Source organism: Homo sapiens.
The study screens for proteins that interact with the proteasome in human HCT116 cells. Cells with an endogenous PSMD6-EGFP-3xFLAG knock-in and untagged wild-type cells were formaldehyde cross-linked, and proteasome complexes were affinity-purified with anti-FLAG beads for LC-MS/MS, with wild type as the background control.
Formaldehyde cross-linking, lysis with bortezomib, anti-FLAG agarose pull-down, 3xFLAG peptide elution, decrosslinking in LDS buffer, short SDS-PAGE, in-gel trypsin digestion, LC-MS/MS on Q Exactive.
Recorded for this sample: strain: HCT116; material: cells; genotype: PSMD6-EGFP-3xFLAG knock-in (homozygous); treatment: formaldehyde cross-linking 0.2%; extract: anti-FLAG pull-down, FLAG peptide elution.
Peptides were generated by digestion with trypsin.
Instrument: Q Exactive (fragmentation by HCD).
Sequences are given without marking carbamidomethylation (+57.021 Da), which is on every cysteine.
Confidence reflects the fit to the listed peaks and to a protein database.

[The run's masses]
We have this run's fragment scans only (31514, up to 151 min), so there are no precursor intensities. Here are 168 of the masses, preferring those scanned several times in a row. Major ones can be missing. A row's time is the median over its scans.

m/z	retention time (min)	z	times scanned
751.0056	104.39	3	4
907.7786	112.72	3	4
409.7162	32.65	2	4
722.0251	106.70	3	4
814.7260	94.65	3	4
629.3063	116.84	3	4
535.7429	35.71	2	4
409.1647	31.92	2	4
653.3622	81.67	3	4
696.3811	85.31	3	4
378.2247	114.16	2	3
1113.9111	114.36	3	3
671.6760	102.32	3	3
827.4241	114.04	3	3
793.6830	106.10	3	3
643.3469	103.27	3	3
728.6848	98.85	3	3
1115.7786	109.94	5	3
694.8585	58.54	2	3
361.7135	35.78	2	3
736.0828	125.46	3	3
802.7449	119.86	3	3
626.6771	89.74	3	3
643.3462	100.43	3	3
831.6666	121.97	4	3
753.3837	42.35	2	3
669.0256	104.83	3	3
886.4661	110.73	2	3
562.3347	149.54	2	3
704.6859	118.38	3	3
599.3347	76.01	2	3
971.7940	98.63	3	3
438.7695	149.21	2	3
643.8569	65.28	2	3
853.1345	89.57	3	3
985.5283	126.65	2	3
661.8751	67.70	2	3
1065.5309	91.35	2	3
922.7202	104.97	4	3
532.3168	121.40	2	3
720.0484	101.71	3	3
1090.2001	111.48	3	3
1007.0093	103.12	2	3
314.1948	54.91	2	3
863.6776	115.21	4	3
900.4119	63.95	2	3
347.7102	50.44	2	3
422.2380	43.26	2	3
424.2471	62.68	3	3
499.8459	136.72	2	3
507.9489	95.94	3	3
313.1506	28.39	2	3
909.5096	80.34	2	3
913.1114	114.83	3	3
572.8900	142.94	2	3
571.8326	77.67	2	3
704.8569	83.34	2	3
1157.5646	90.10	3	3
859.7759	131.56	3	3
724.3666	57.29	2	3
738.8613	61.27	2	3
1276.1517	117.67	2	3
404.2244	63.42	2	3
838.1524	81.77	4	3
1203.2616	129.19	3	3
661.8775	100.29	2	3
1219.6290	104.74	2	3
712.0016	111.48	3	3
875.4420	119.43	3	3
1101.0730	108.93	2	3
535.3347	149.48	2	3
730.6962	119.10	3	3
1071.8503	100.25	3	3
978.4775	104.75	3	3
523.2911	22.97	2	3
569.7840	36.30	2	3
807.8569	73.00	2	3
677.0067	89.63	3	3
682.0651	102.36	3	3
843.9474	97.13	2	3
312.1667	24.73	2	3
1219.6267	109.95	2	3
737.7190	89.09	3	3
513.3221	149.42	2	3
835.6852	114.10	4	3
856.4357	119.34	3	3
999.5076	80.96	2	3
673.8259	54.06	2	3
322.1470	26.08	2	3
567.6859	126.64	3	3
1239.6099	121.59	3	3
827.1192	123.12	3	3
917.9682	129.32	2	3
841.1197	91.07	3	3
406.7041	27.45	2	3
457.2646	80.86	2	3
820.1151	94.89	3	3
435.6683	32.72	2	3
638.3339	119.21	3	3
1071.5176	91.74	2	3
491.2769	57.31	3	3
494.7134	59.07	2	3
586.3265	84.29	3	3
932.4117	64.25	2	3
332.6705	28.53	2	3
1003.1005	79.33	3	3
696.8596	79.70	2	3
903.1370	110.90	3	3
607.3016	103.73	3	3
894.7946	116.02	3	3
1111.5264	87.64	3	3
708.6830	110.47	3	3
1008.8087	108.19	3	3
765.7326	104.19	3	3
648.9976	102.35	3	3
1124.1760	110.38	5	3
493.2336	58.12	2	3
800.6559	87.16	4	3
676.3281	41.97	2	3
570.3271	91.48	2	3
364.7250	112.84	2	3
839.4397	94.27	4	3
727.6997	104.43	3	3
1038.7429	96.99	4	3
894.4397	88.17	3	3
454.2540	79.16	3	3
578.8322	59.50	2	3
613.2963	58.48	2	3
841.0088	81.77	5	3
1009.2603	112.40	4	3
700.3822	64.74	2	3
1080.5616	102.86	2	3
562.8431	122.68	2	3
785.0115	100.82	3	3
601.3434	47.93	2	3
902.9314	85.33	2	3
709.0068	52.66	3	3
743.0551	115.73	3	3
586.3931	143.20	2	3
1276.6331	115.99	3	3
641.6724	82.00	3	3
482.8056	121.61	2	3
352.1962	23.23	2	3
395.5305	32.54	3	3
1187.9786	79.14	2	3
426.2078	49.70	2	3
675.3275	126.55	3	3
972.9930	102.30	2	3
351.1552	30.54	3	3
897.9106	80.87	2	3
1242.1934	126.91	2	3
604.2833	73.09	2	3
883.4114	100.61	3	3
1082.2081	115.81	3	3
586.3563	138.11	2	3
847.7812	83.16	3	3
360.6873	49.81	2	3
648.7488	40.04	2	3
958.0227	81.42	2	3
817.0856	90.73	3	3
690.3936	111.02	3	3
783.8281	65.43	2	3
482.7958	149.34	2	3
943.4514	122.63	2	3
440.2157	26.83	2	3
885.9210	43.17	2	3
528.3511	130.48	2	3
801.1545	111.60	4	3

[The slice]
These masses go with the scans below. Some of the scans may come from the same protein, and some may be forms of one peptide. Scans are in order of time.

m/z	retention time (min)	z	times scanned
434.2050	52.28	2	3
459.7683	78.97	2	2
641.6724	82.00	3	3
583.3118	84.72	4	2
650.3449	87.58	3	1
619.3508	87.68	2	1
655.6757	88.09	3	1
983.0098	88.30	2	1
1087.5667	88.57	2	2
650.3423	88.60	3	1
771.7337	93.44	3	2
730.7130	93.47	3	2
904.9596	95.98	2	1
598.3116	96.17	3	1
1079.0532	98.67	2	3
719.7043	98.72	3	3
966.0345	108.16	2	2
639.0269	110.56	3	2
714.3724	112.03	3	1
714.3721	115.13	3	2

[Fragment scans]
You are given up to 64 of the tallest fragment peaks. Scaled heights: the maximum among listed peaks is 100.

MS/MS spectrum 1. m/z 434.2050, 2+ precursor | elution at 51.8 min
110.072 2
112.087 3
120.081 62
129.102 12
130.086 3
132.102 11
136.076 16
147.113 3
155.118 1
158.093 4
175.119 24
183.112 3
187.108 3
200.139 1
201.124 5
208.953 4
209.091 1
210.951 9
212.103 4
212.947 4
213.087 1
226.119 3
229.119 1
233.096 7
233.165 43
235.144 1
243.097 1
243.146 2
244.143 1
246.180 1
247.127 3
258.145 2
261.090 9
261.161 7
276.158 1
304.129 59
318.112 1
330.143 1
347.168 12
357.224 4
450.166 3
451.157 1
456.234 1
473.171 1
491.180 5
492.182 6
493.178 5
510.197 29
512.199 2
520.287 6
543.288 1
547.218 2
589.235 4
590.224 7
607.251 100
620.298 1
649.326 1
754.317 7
Candidate sequences:
  IFPM[Dioxidation]GDR (prob. 0.90)
Peak identities: 607.25 (y5), 120.08 (imm. F), 304.13 (y5++), 233.17 (a2), 510.20 (y4), 175.12 (y1), 347.17 (y3), 261.09 (int(PM[Dioxidation])), 754.32 (y6), 590.22 (y5-NH3), 233.10 (int(PM[Dioxidation]-CO)), 261.16 (b2), 492.18 (y4-H2O), 589.24 (y5-H2O), 158.09 (y1-NH3), 112.09 (imm. R-NH3), 318.11 (int(PM[Dioxidation]G)), 330.14 (y3-NH3)

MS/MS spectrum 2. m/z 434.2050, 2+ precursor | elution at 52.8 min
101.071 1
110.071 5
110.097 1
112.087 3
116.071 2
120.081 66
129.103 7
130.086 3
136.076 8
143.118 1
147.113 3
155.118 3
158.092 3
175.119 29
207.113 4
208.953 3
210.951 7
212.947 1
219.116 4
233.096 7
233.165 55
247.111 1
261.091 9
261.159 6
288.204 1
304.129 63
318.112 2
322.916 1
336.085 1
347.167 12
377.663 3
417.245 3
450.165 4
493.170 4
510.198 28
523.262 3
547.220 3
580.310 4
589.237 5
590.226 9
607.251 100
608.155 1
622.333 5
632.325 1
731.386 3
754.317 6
The same precursor as scan 1. Recurring here: that scan's b2, y1, y3, y4, y5, y5++ and y6.
Candidate sequences:
  IFPM[Dioxidation]GDR (prob. 0.90)
Peak identities: 607.25 (y5), 120.08 (imm. F), 304.13 (y5++), 233.17 (a2), 175.12 (y1), 510.20 (y4), 347.17 (y3), 261.09 (int(PM[Dioxidation])), 590.23 (y5-NH3), 233.10 (int(PM[Dioxidation]-CO)), 261.16 (b2), 754.32 (y6), 589.24 (y5-H2O), 493.17 (y4-NH3), 377.66 (y6++), 112.09 (imm. R-NH3), 158.09 (y1-NH3), 318.11 (int(PM[Dioxidation]G)), 336.09 (int(M[Dioxidation]GD))

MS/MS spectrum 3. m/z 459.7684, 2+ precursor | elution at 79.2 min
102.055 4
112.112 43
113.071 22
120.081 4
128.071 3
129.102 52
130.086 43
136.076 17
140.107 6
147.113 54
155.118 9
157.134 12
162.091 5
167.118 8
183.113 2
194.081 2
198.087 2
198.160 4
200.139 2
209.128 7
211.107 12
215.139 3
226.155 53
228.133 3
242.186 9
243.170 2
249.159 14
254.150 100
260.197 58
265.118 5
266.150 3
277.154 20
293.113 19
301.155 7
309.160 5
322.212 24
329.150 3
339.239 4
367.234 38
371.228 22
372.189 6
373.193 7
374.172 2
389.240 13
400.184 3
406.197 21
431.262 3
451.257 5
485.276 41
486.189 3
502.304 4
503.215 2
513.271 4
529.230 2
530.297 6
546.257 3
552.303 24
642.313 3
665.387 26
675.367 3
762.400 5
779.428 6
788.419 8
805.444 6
Candidate sequences:
  [Delta:H(2)C(2)]-LNLYELK (prob. 0.90)
Peak identities: 254.15 (b2), 260.20 (y2), 147.11 (y1), 226.16 (a2), 129.10 (y1-H2O), 112.11 (a1), 130.09 (y1-NH3), 367.23 (b3), 665.39 (y5), 552.30 (y4), 371.23 (y3-H2O), 406.20 (int(LYE)), 277.15 (int(LY)), 293.11 (int(YE)), 136.08 (imm. Y), 249.16 (int(LY-CO)), 389.24 (y3), 242.19 (y2-H2O), 140.11 (b1), 779.43 (y6), 530.30 (b4), 265.12 (int(YE-CO)), 762.40 (y6-NH3), 451.26 (parent-NH3++), 502.30 (a4), 102.06 (imm. E), 513.27 (b4-NH3), 339.24 (a3), 228.13 (int(NL)), 642.31 (b5-NH3), 243.17 (y2-NH3), 200.14 (int(NL-CO))

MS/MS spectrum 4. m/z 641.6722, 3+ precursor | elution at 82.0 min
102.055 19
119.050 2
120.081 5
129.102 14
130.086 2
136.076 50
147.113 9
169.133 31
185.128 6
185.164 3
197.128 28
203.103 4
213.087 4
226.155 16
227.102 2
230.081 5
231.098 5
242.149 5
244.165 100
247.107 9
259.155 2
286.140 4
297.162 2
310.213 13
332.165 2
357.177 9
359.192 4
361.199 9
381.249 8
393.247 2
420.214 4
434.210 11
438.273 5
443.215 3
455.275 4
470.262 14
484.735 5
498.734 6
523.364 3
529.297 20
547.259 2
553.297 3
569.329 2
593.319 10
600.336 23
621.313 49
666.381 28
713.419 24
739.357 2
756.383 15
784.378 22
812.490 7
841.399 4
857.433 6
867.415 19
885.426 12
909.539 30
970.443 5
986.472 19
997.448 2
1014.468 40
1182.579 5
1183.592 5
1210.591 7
Candidate sequences:
  RFGPYYTEPVIAGLDPK (prob. 0.99)
Peak identities: 244.17 (y2), 136.08 (imm. Y), 621.31 (b5), 1014.47 (b8), 169.13 (int(PV-CO)), 909.54 (y9), 197.13 (int(PV)), 713.42 (y7), 600.34 (y6), 784.38 (b6), 529.30 (y5), 986.47 (a8), 102.06 (imm. E), 867.42 (b7-H2O), 226.16 (y2-H2O), 756.38 (a6), 129.10 (y1-H2O), 310.21 (int(PVI)), 885.43 (b7), 434.21 (b7-H2O++), 593.32 (a5), 361.20 (b3), 147.11 (y1), 357.18 (int(AGLD)), 381.25 (int(PVIA)), 1210.59 (b10), 812.49 (y8), 498.73 (b8-H2O++), 857.43 (a7), 185.13 (int(IA)), 120.08 (imm. F), 231.10 (int(TE)), 438.27 (int(PVIAG)), 242.15 (int(IAG)), 455.28 (y9++), 213.09 (int(DP)), 286.14 (int(GLD)), 359.19 (y3), 203.10 (int(TE-CO)), 443.22 (b7++), 997.45 (b8-NH3), 130.09 (y1-NH3), 227.10 (int(EP)), 547.26 (b9-H2O++)

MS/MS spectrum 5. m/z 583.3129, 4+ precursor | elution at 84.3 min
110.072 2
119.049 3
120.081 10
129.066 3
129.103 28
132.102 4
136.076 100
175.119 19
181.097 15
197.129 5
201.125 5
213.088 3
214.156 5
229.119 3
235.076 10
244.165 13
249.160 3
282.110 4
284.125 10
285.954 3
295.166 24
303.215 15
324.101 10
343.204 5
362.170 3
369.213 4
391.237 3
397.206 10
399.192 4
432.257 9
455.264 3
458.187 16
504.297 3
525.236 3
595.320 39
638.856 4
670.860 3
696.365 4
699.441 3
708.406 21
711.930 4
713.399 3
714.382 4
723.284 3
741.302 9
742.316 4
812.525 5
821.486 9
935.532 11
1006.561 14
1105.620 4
Candidate sequences:
  QIKPYTLM[Oxidation]SM[Oxidation]VANLLYEKR (prob. 0.99)
Peak identities: 136.08 (imm. Y), 595.32 (y4), 708.41 (y5), 175.12 (y1), 303.22 (y2), 1006.56 (y8), 935.53 (y7), 235.08 (int(M[Oxidation]S)), 432.26 (y3), 821.49 (y6), 214.16 (a2), 714.38 (b6-NH3), 369.21 (y9+++), 525.24 (int(YTLM[Oxidation])), 713.40 (b6-H2O), 362.17 (int(PYT))

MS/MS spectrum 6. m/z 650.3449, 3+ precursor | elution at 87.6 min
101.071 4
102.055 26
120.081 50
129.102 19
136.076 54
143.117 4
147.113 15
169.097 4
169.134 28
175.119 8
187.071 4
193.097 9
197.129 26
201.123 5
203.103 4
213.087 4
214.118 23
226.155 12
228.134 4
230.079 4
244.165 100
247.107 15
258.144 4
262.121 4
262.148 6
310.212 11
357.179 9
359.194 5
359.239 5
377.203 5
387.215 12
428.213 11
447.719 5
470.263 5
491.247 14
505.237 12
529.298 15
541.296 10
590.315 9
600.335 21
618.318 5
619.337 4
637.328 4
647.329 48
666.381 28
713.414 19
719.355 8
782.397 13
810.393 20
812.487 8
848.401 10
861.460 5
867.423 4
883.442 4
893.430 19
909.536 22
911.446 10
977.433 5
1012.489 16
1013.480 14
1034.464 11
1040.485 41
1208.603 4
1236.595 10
Relative to scan 4, this peptide measures about 26.02 Da heavier. Recurring here: scan 4's y1, y2, y3, y5, y6, y7, y8 and y9. Moved by the same mass: that scan's b3 to 387.22, b5 to 647.33, b6 to 810.39, b7 to 911.45, b8 to 1040.49.
Candidate sequences:
  [Delta:H(2)C(2)]-RFGPYYTEPVIAGLDPK (prob. 0.80)
Peak identities: 244.17 (y2), 136.08 (imm. Y), 120.08 (imm. F), 647.33 (b5), 1040.49 (b8), 169.13 (int(PV-CO)), 102.06 (imm. E), 197.13 (int(PV)), 909.54 (y9), 600.34 (y6), 810.39 (b6), 893.43 (b7-H2O), 129.10 (y1-H2O), 713.41 (y7), 1012.49 (a8), 529.30 (y5), 147.11 (y1), 782.40 (a6), 226.16 (y2-H2O), 387.22 (b3), 310.21 (int(PVI)), 1236.60 (b10), 911.45 (b7), 357.18 (int(AGLD)), 812.49 (y8), 359.19 (y3), 1208.60 (a10), 619.34 (a5), 883.44 (a7), 213.09 (int(DP))

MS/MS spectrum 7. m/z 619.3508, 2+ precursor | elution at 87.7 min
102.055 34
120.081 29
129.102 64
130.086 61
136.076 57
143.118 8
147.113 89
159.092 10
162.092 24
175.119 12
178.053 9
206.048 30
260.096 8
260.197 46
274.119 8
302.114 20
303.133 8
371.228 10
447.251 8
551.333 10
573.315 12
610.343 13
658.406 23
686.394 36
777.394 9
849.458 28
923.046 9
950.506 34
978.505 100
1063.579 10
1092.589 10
Compared with scan 3, this peptide measures about 319.16 Da heavier. Shared peaks include scan 3's y1 and y2. Moved by the same mass: scan 3's b2 to 573.32 (b4 here), b3 to 686.39 (b5 here), b4 to 849.46 (b6 here).
Candidate sequences:
  [Acetyl]-FRLNLYELK (prob. 0.80)
Peak identities: 978.51 (b7), 147.11 (y1), 129.10 (y1-H2O), 130.09 (y1-NH3), 136.08 (imm. Y), 260.20 (y2), 686.39 (b5), 102.06 (imm. E), 950.51 (a7), 120.08 (imm. F), 849.46 (b6), 162.09 (a1), 658.41 (a5), 610.34 (parent-H2O++), 573.32 (b4), 371.23 (y3-H2O)

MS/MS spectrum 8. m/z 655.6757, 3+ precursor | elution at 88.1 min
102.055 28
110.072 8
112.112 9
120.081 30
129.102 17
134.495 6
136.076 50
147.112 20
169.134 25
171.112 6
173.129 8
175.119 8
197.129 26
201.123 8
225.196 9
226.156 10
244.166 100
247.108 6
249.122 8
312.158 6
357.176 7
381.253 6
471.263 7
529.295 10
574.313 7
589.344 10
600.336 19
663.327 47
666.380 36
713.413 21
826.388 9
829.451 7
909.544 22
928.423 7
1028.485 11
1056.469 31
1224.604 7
Against scan 4, the neutral mass is about 42.01 Da heavier. Shared peaks include that scan's y1, y2, y5, y6, y7 and y9. Moved by the same mass: that scan's b5 to 663.33, b6 to 826.39, b8 to 1056.47.
Candidate sequences:
  [Acetyl]-RFGPYYTEPVIAGLDPK (prob. 0.80)
Peak identities: 244.17 (y2), 136.08 (imm. Y), 663.33 (b5), 1056.47 (b8), 120.08 (imm. F), 102.06 (imm. E), 197.13 (int(PV)), 169.13 (int(PV-CO)), 909.54 (y9), 713.41 (y7), 147.11 (y1), 600.34 (y6), 129.10 (y1-H2O), 1028.49 (a8), 529.30 (y5), 226.16 (y2-H2O), 826.39 (b6), 357.18 (int(AGLD)), 381.25 (int(PVIA)), 171.11 (int(GL))

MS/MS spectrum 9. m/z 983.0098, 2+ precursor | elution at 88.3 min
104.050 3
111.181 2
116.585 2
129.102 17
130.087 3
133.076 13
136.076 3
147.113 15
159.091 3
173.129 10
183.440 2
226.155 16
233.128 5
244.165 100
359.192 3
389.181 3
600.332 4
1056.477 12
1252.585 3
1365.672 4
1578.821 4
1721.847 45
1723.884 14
Candidate sequences:
  [Acetyl]-RFGPYYTEPVIAGLDPK (prob. 0.30)
Peak identities: 244.17 (y2), 1721.85 (b15), 129.10 (y1-H2O), 226.16 (y2-H2O), 147.11 (y1), 1056.48 (b8), 600.33 (y6), 1365.67 (b11), 136.08 (imm. Y), 1252.59 (b10), 359.19 (y3), 130.09 (y1-NH3)

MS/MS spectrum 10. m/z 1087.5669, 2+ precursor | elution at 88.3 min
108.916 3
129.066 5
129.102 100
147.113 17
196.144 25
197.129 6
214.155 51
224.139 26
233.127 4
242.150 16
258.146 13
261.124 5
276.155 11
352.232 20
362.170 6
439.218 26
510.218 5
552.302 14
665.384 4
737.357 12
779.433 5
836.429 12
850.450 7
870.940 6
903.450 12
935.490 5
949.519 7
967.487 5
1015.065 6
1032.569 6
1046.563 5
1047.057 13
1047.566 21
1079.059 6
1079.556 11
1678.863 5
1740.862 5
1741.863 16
Compared with scan 5, this peptide measures about 156.10 Da lighter. Moved by the same mass: that scan's y2 to 147.11 (y1 here), y3 to 276.16 (y2 here), y4 to 439.22 (y3 here), y5 to 552.30 (y4 here), y6 to 665.38 (y5 here).
Candidate sequences:
  QIKPYTLM[Oxidation]SM[Oxidation]VANLLYEK (prob. 0.99)
Peak identities: 129.10 (y1-H2O), 214.16 (a2), 439.22 (y3), 224.14 (b2-H2O), 352.23 (b3-H2O), 147.11 (y1), 242.15 (b2), 552.30 (y4), 258.15 (y2-H2O), 1079.56 (y9-NH3), 276.16 (y2), 850.45 (y7), 949.52 (y8), 362.17 (int(PYT)), 1079.06 (parent-NH3++), 1032.57 (y9-CH4SO), 261.12 (int(PY)), 779.43 (y6), 665.38 (y5), 233.13 (int(PY-CO))

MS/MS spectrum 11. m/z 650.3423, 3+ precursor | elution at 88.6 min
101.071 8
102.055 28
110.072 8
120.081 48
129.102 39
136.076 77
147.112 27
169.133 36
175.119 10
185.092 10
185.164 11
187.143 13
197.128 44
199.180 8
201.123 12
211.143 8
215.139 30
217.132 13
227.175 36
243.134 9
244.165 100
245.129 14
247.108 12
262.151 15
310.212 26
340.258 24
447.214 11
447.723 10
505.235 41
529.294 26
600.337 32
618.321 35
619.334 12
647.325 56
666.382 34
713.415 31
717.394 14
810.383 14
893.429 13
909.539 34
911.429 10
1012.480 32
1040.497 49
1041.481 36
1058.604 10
Compared with scan 4, the neutral mass is about 26.01 Da heavier. The peaks in common include that scan's y1, y2, y5, y6, y7 and y9. Moved by the same mass: scan 4's b5 to 647.33, b6 to 810.38, b7 to 911.43, b8 to 1040.50.
Candidate sequences:
  [Delta:H(2)C(2)]-RFGPYYTEPVIAGLDPK (prob. 0.75)
Peak identities: 244.17 (y2), 136.08 (imm. Y), 647.33 (b5), 1040.50 (b8), 120.08 (imm. F), 197.13 (int(PV)), 129.10 (y1-H2O), 169.13 (int(PV-CO)), 909.54 (y9), 600.34 (y6), 1012.48 (a8), 713.42 (y7), 102.06 (imm. E), 147.11 (y1), 529.29 (y5), 310.21 (int(PVI)), 810.38 (b6), 893.43 (b7-H2O), 619.33 (a5), 447.21 (b7-H2O++), 911.43 (b7)

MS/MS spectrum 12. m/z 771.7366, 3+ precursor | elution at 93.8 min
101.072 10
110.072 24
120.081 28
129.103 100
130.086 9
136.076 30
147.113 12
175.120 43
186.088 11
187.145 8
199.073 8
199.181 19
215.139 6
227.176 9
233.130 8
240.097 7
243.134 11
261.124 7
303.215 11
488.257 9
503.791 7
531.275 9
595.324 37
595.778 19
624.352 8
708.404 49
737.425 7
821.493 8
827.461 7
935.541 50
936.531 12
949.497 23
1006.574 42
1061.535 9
Compared with scan 5, this peptide measures about 17.03 Da lighter. The peaks in common include that scan's y1, y2, y4, y5, y6, y7 and y8.
Candidate sequences:
  [Gln->pyro-Glu]-QIKPYTLM[Oxidation]SM[Oxidation]VANLLYEKR (prob. 0.99)
Peak identities: 935.54 (y7), 708.40 (y5), 175.12 (y1), 1006.57 (y8), 595.32 (y4), 136.08 (imm. Y), 199.18 (int(LL-CO)), 595.78 (b10-H2O++), 186.09 (int(AN)), 303.22 (y2), 101.07 (imm. Q), 227.18 (int(LL)), 1061.54 (b9), 531.28 (b9++), 233.13 (int(PY-CO)), 187.15 (int(TL-CO)), 821.49 (y6), 827.46 (b7), 261.12 (int(PY)), 503.79 (y8++), 215.14 (int(TL))

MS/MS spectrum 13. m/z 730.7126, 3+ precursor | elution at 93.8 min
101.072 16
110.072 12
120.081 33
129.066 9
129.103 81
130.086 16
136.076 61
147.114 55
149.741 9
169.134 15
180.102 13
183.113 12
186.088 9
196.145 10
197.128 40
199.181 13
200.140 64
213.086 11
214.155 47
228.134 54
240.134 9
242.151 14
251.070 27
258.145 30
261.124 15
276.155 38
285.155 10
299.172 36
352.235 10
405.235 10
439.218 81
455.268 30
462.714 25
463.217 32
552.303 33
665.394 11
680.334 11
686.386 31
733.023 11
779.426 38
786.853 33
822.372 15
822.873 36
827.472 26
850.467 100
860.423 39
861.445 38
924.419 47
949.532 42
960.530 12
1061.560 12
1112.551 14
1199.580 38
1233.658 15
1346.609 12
Relative to scan 10, this peptide measures about 16.00 Da heavier. Recurring here: scan 10's y1, y2, y3, y4, y5, y6, y7 and y8.
Candidate sequences:
  QIKPYTLM[Oxidation]SM[Dioxidation]VANLLYEK (prob. 0.85)
Peak identities: 850.47 (y7), 439.22 (y3), 129.10 (y1-H2O), 200.14 (int(NL-CO)), 136.08 (imm. Y), 147.11 (y1), 228.13 (int(NL)), 214.16 (a2), 949.53 (y8), 779.43 (y6), 276.16 (y2), 1199.58 (y10), 299.17 (int(ANL)), 552.30 (y4), 258.15 (y2-H2O), 251.07 (int(SM[Dioxidation])), 827.47 (b7-NH3), 130.09 (y1-NH3), 101.07 (a1), 261.12 (int(PY)), 242.15 (b2), 1112.55 (y9), 1346.61 (y11), 665.39 (y5), 285.16 (int(VAN)), 352.24 (b3-H2O), 186.09 (int(AN))

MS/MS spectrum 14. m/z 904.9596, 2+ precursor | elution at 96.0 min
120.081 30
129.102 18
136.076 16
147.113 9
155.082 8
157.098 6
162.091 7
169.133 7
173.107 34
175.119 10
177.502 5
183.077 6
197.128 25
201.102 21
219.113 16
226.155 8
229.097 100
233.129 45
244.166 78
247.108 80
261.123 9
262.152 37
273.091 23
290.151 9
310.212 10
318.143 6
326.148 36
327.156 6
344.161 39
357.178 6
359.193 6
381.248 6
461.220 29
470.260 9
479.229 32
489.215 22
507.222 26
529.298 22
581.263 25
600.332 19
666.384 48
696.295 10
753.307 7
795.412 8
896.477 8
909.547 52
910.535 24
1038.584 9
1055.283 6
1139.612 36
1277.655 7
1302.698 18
Compared with scan 4, the neutral mass is about 114.09 Da lighter. Shared peaks include scan 4's y1, y2, y3, y5, y6 and y9. Shifted by that mass: that scan's b3 to 247.11 (b2 here), b5 to 507.22 (b4 here).
Candidate sequences:
  [Acetyl]-FGPYYTEPVIAGLDPK (prob. 0.90)
Peak identities: 229.10 (b2-H2O), 247.11 (b2), 244.17 (y2), 909.55 (y9), 233.13 (int(PY-CO)), 344.16 (b3), 326.15 (b3-H2O), 479.23 (a4), 120.08 (imm. F), 507.22 (b4), 197.13 (int(PV)), 529.30 (y5), 489.22 (b4-H2O), 600.33 (y6), 1302.70 (y12), 129.10 (y1-H2O), 219.11 (a2), 136.08 (imm. Y), 310.21 (int(PVI)), 147.11 (y1), 1038.58 (y10), 261.12 (int(PY)), 155.08 (int(GP)), 226.16 (y2-H2O), 162.09 (a1), 169.13 (int(PV-CO)), 318.14 (int(GPY)), 357.18 (int(AGLD)), 381.25 (int(PVIA)), 359.19 (y3)

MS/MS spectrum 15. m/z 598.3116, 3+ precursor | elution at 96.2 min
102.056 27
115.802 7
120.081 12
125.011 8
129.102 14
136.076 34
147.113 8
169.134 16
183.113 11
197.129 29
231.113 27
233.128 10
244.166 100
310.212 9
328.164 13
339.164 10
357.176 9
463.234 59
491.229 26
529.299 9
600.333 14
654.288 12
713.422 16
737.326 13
Compared with scan 14, this peptide measures about 15.99 Da lighter. Recurring here: scan 14's y1, y2, y5 and y6. Moved by the same mass: that scan's b2 to 231.11, b3 to 328.16, b4 to 491.23.
Candidate sequences:
  [Delta:H(2)C(2)]-FGPYYTEPVIAGLDPK (prob. 0.90)
Peak identities: 244.17 (y2), 463.23 (a4), 136.08 (imm. Y), 197.13 (int(PV)), 231.11 (b2), 102.06 (imm. E), 491.23 (b4), 169.13 (int(PV-CO)), 713.42 (y7), 129.10 (y1-H2O), 600.33 (y6), 328.16 (b3), 737.33 (b6-H2O), 120.08 (imm. F), 654.29 (b5), 310.21 (int(PVI)), 529.30 (y5), 357.18 (int(AGLD)), 147.11 (y1)

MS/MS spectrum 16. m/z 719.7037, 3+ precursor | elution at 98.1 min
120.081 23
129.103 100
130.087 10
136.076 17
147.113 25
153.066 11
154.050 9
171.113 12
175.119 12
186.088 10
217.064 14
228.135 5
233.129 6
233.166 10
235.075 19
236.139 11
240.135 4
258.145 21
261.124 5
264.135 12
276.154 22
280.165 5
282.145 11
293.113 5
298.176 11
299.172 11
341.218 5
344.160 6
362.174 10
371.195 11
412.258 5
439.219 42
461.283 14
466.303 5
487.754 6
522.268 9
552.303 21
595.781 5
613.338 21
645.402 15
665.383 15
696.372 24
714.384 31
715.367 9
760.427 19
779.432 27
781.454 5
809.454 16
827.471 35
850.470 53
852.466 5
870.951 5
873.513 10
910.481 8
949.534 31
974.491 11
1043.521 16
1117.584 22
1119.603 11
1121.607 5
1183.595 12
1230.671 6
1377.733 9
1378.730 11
Compared with scan 10, this peptide measures about 17.03 Da lighter. The peaks in common include that scan's y1, y2, y3, y4, y5, y6, y7 and y8.
Candidate sequences:
  [Gln->pyro-Glu]-QIKPYTLM[Oxidation]SM[Oxidation]VANLLYEK (prob. 0.99)
Peak identities: 129.10 (y1-H2O), 850.47 (y7), 439.22 (y3), 827.47 (b7), 714.38 (b6), 949.53 (y8), 779.43 (y6), 147.11 (y1), 696.37 (b6-H2O), 276.15 (y2), 552.30 (y4), 613.34 (b5), 258.15 (y2-H2O), 235.08 (int(M[Oxidation]S)), 136.08 (imm. Y), 1043.52 (b9-H2O), 809.45 (b7-H2O), 665.38 (y5), 217.06 (int(M[Oxidation]S-H2O)), 171.11 (int(VA)), 1183.60 (y10), 1119.60 (y10-CH4SO), 299.17 (int(ANL)), 974.49 (b8), 130.09 (y1-NH3), 362.17 (int(PYT)), 186.09 (int(AN)), 522.27 (b9-H2O++), 344.16 (int(PYT-H2O)), 233.13 (int(PY-CO)), 487.75 (b8++), 293.11 (int(YE)), 341.22 (int(NLL)), 412.26 (int(ANLL)), 228.14 (int(NL)), 261.12 (int(PY)), 595.78 (b10-H2O++)

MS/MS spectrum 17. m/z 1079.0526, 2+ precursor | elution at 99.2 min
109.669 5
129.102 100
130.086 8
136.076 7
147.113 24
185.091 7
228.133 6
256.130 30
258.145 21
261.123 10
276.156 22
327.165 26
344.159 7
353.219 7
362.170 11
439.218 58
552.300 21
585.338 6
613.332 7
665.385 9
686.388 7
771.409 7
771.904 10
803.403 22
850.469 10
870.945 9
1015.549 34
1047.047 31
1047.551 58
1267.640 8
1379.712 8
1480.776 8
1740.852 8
The same neutral mass as scan 16, at another charge. Recurring here: that scan's b5, y1, y2, y3, y4, y5 and y7.
Candidate sequences:
  [Gln->pyro-Glu]-QIKPYTLM[Oxidation]SM[Oxidation]VANLLYEK (prob. 0.90)
Peak identities: 129.10 (y1-H2O), 439.22 (y3), 1047.55 (parent-CH4SO++ M+1), 1047.05 (parent-CH4SO++), 147.11 (y1), 803.40 (b14++), 276.16 (y2), 258.15 (y2-H2O), 552.30 (y4), 362.17 (int(PYT)), 850.47 (y7), 665.39 (y5), 130.09 (y1-NH3), 1480.78 (y13-CH4SO), 136.08 (imm. Y), 353.22 (b3), 613.33 (b5), 344.16 (int(PYT-H2O)), 585.34 (a5)

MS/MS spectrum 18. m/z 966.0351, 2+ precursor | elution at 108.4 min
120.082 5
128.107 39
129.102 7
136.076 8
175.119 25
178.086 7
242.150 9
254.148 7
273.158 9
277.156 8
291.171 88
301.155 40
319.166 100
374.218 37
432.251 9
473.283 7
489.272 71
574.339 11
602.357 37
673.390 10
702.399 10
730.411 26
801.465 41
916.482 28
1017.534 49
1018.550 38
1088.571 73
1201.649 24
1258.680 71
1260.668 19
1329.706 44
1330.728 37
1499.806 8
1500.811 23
Candidate sequences:
  [Acetyl]-LYIGLAGLATDVQTVAQR (prob. 0.90)
Peak identities: 319.17 (b2), 291.17 (a2), 1088.57 (y10), 489.27 (b4), 1258.68 (y12), 1017.53 (y9), 1329.71 (y13), 801.47 (y7), 301.16 (b2-H2O), 128.11 (a1), 602.36 (b5), 374.22 (y3), 916.48 (y8), 730.41 (b7), 175.12 (y1), 1201.65 (y11), 574.34 (y5), 702.40 (y6), 673.39 (b6), 242.15 (int(GLA)), 432.25 (b3), 1499.81 (y15), 136.08 (imm. Y), 277.16 (int(YI)), 473.28 (y4)

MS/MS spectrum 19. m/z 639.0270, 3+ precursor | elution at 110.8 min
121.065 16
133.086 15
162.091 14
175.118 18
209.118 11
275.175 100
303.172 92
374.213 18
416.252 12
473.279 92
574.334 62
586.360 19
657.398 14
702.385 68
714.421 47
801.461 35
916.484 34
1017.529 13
Against scan 18, this peptide measures about 16.00 Da lighter. Recurring here: scan 18's y1, y3, y5, y6, y7, y8 and y9. Shifted by that mass: scan 18's b2 to 303.17, b3 to 416.25, b4 to 473.28, b5 to 586.36, b6 to 657.40.
Candidate sequences:
  [Delta:H(2)C(2)]-LYIGLAGLATDVQTVAQR (prob. 0.90)
Peak identities: 275.18 (a2), 473.28 (b4), 303.17 (b2), 702.39 (y6), 574.33 (y5), 714.42 (b7), 801.46 (y7), 916.48 (y8), 586.36 (b5), 374.21 (y3), 175.12 (y1), 657.40 (b6), 1017.53 (y9), 416.25 (b3)

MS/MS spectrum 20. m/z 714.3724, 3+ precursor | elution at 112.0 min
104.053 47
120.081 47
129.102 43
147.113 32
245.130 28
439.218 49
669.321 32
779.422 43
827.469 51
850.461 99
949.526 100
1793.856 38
Against scan 16, this peptide measures about 15.99 Da lighter. Recurring here: scan 16's b7, y1, y3, y6, y7 and y8.
Candidate sequences:
  [Gln->pyro-Glu]-QIKPYTLM[Oxidation]SMVANLLYEK (prob. 0.55)
  [Gln->pyro-Glu]-QIKPYTLMSM[Oxidation]VANLLYEK (prob. 0.35)
The doubt is over which residue is modified.
Peak identities under the best match: 949.53 (y8), 850.46 (y7), 827.47 (b7), 439.22 (y3), 104.05 (imm. M), 779.42 (y6), 129.10 (y1-H2O), 147.11 (y1)

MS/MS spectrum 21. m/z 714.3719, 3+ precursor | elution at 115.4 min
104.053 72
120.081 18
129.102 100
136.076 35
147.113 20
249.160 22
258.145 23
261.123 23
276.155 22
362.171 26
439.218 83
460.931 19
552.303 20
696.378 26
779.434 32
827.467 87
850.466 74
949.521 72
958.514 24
Against scan 16, the neutral mass is about 16.00 Da lighter. The peaks in common include that scan's b7, y1, y2, y3, y4, y6 and y7. Moved by the same mass: that scan's b8 to 958.51.
Candidate sequences:
  [Gln->pyro-Glu]-QIKPYTLMSM[Oxidation]VANLLYEK (prob. 0.75)
  [Gln->pyro-Glu]-QIKPYTLM[Oxidation]SMVANLLYEK (prob. 0.20)
The doubt is over which residue is modified.
Peak identities under the best match: 129.10 (y1-H2O), 827.47 (b7), 439.22 (y3), 850.47 (y7), 104.05 (imm. M), 136.08 (imm. Y), 779.43 (y6), 362.17 (int(PYT)), 696.38 (b6-H2O), 958.51 (b8), 261.12 (int(PY)), 258.15 (y2-H2O), 276.16 (y2), 147.11 (y1), 552.30 (y4)

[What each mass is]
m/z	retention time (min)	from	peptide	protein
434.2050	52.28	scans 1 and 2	IFPM[Dioxidation]GDR	PSMB3
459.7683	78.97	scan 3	[Delta:H(2)C(2)]-LNLYELK	PSMB3
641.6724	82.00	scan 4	RFGPYYTEPVIAGLDPK	PSMB3
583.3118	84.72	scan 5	QIKPYTLM[Oxidation]SM[Oxidation]VANLLYEKR	PSMB3
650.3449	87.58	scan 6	[Delta:H(2)C(2)]-RFGPYYTEPVIAGLDPK (uncertain)	PSMB3, if the peptide is right
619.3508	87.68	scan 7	[Acetyl]-FRLNLYELK (uncertain)	PSMB3, if the peptide is right
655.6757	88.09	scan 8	[Acetyl]-RFGPYYTEPVIAGLDPK (uncertain)	PSMB3, if the peptide is right
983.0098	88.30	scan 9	[Acetyl]-RFGPYYTEPVIAGLDPK (only a guess)	PSMB3, if the peptide is right
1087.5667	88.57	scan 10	QIKPYTLM[Oxidation]SM[Oxidation]VANLLYEK	PSMB3
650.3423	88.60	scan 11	[Delta:H(2)C(2)]-RFGPYYTEPVIAGLDPK (uncertain)	PSMB3, if the peptide is right
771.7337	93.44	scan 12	[Gln->pyro-Glu]-QIKPYTLM[Oxidation]SM[Oxidation]VANLLYEKR	PSMB3
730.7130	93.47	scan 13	QIKPYTLM[Oxidation]SM[Dioxidation]VANLLYEK	PSMB3
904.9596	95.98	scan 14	[Acetyl]-FGPYYTEPVIAGLDPK	PSMB3
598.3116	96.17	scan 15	[Delta:H(2)C(2)]-FGPYYTEPVIAGLDPK	PSMB3
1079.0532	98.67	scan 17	[Gln->pyro-Glu]-QIKPYTLM[Oxidation]SM[Oxidation]VANLLYEK	PSMB3
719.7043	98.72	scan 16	[Gln->pyro-Glu]-QIKPYTLM[Oxidation]SM[Oxidation]VANLLYEK	PSMB3
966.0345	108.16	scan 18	[Acetyl]-LYIGLAGLATDVQTVAQR	PSMB3
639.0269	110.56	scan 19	[Delta:H(2)C(2)]-LYIGLAGLATDVQTVAQR	PSMB3
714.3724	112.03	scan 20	[Gln->pyro-Glu]-QIKPYTLM[Oxidation]SMVANLLYEK (site uncertain)	PSMB3
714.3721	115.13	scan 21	[Gln->pyro-Glu]-QIKPYTLMSM[Oxidation]VANLLYEK (site uncertain)	PSMB3

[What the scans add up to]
- Scans 1, 2, 3, 4, 5, 10, 12, 13, 14, 15, 16, 17, 18, 19, 20 and 21: 7 peptides of Proteasome subunit beta type-3 (PSMB3, P49720). These scans cover residues 42-66, 71-77 and 81-115 of its 205 residues. Scans 6, 7, 8, 9 and 11 may belong here too.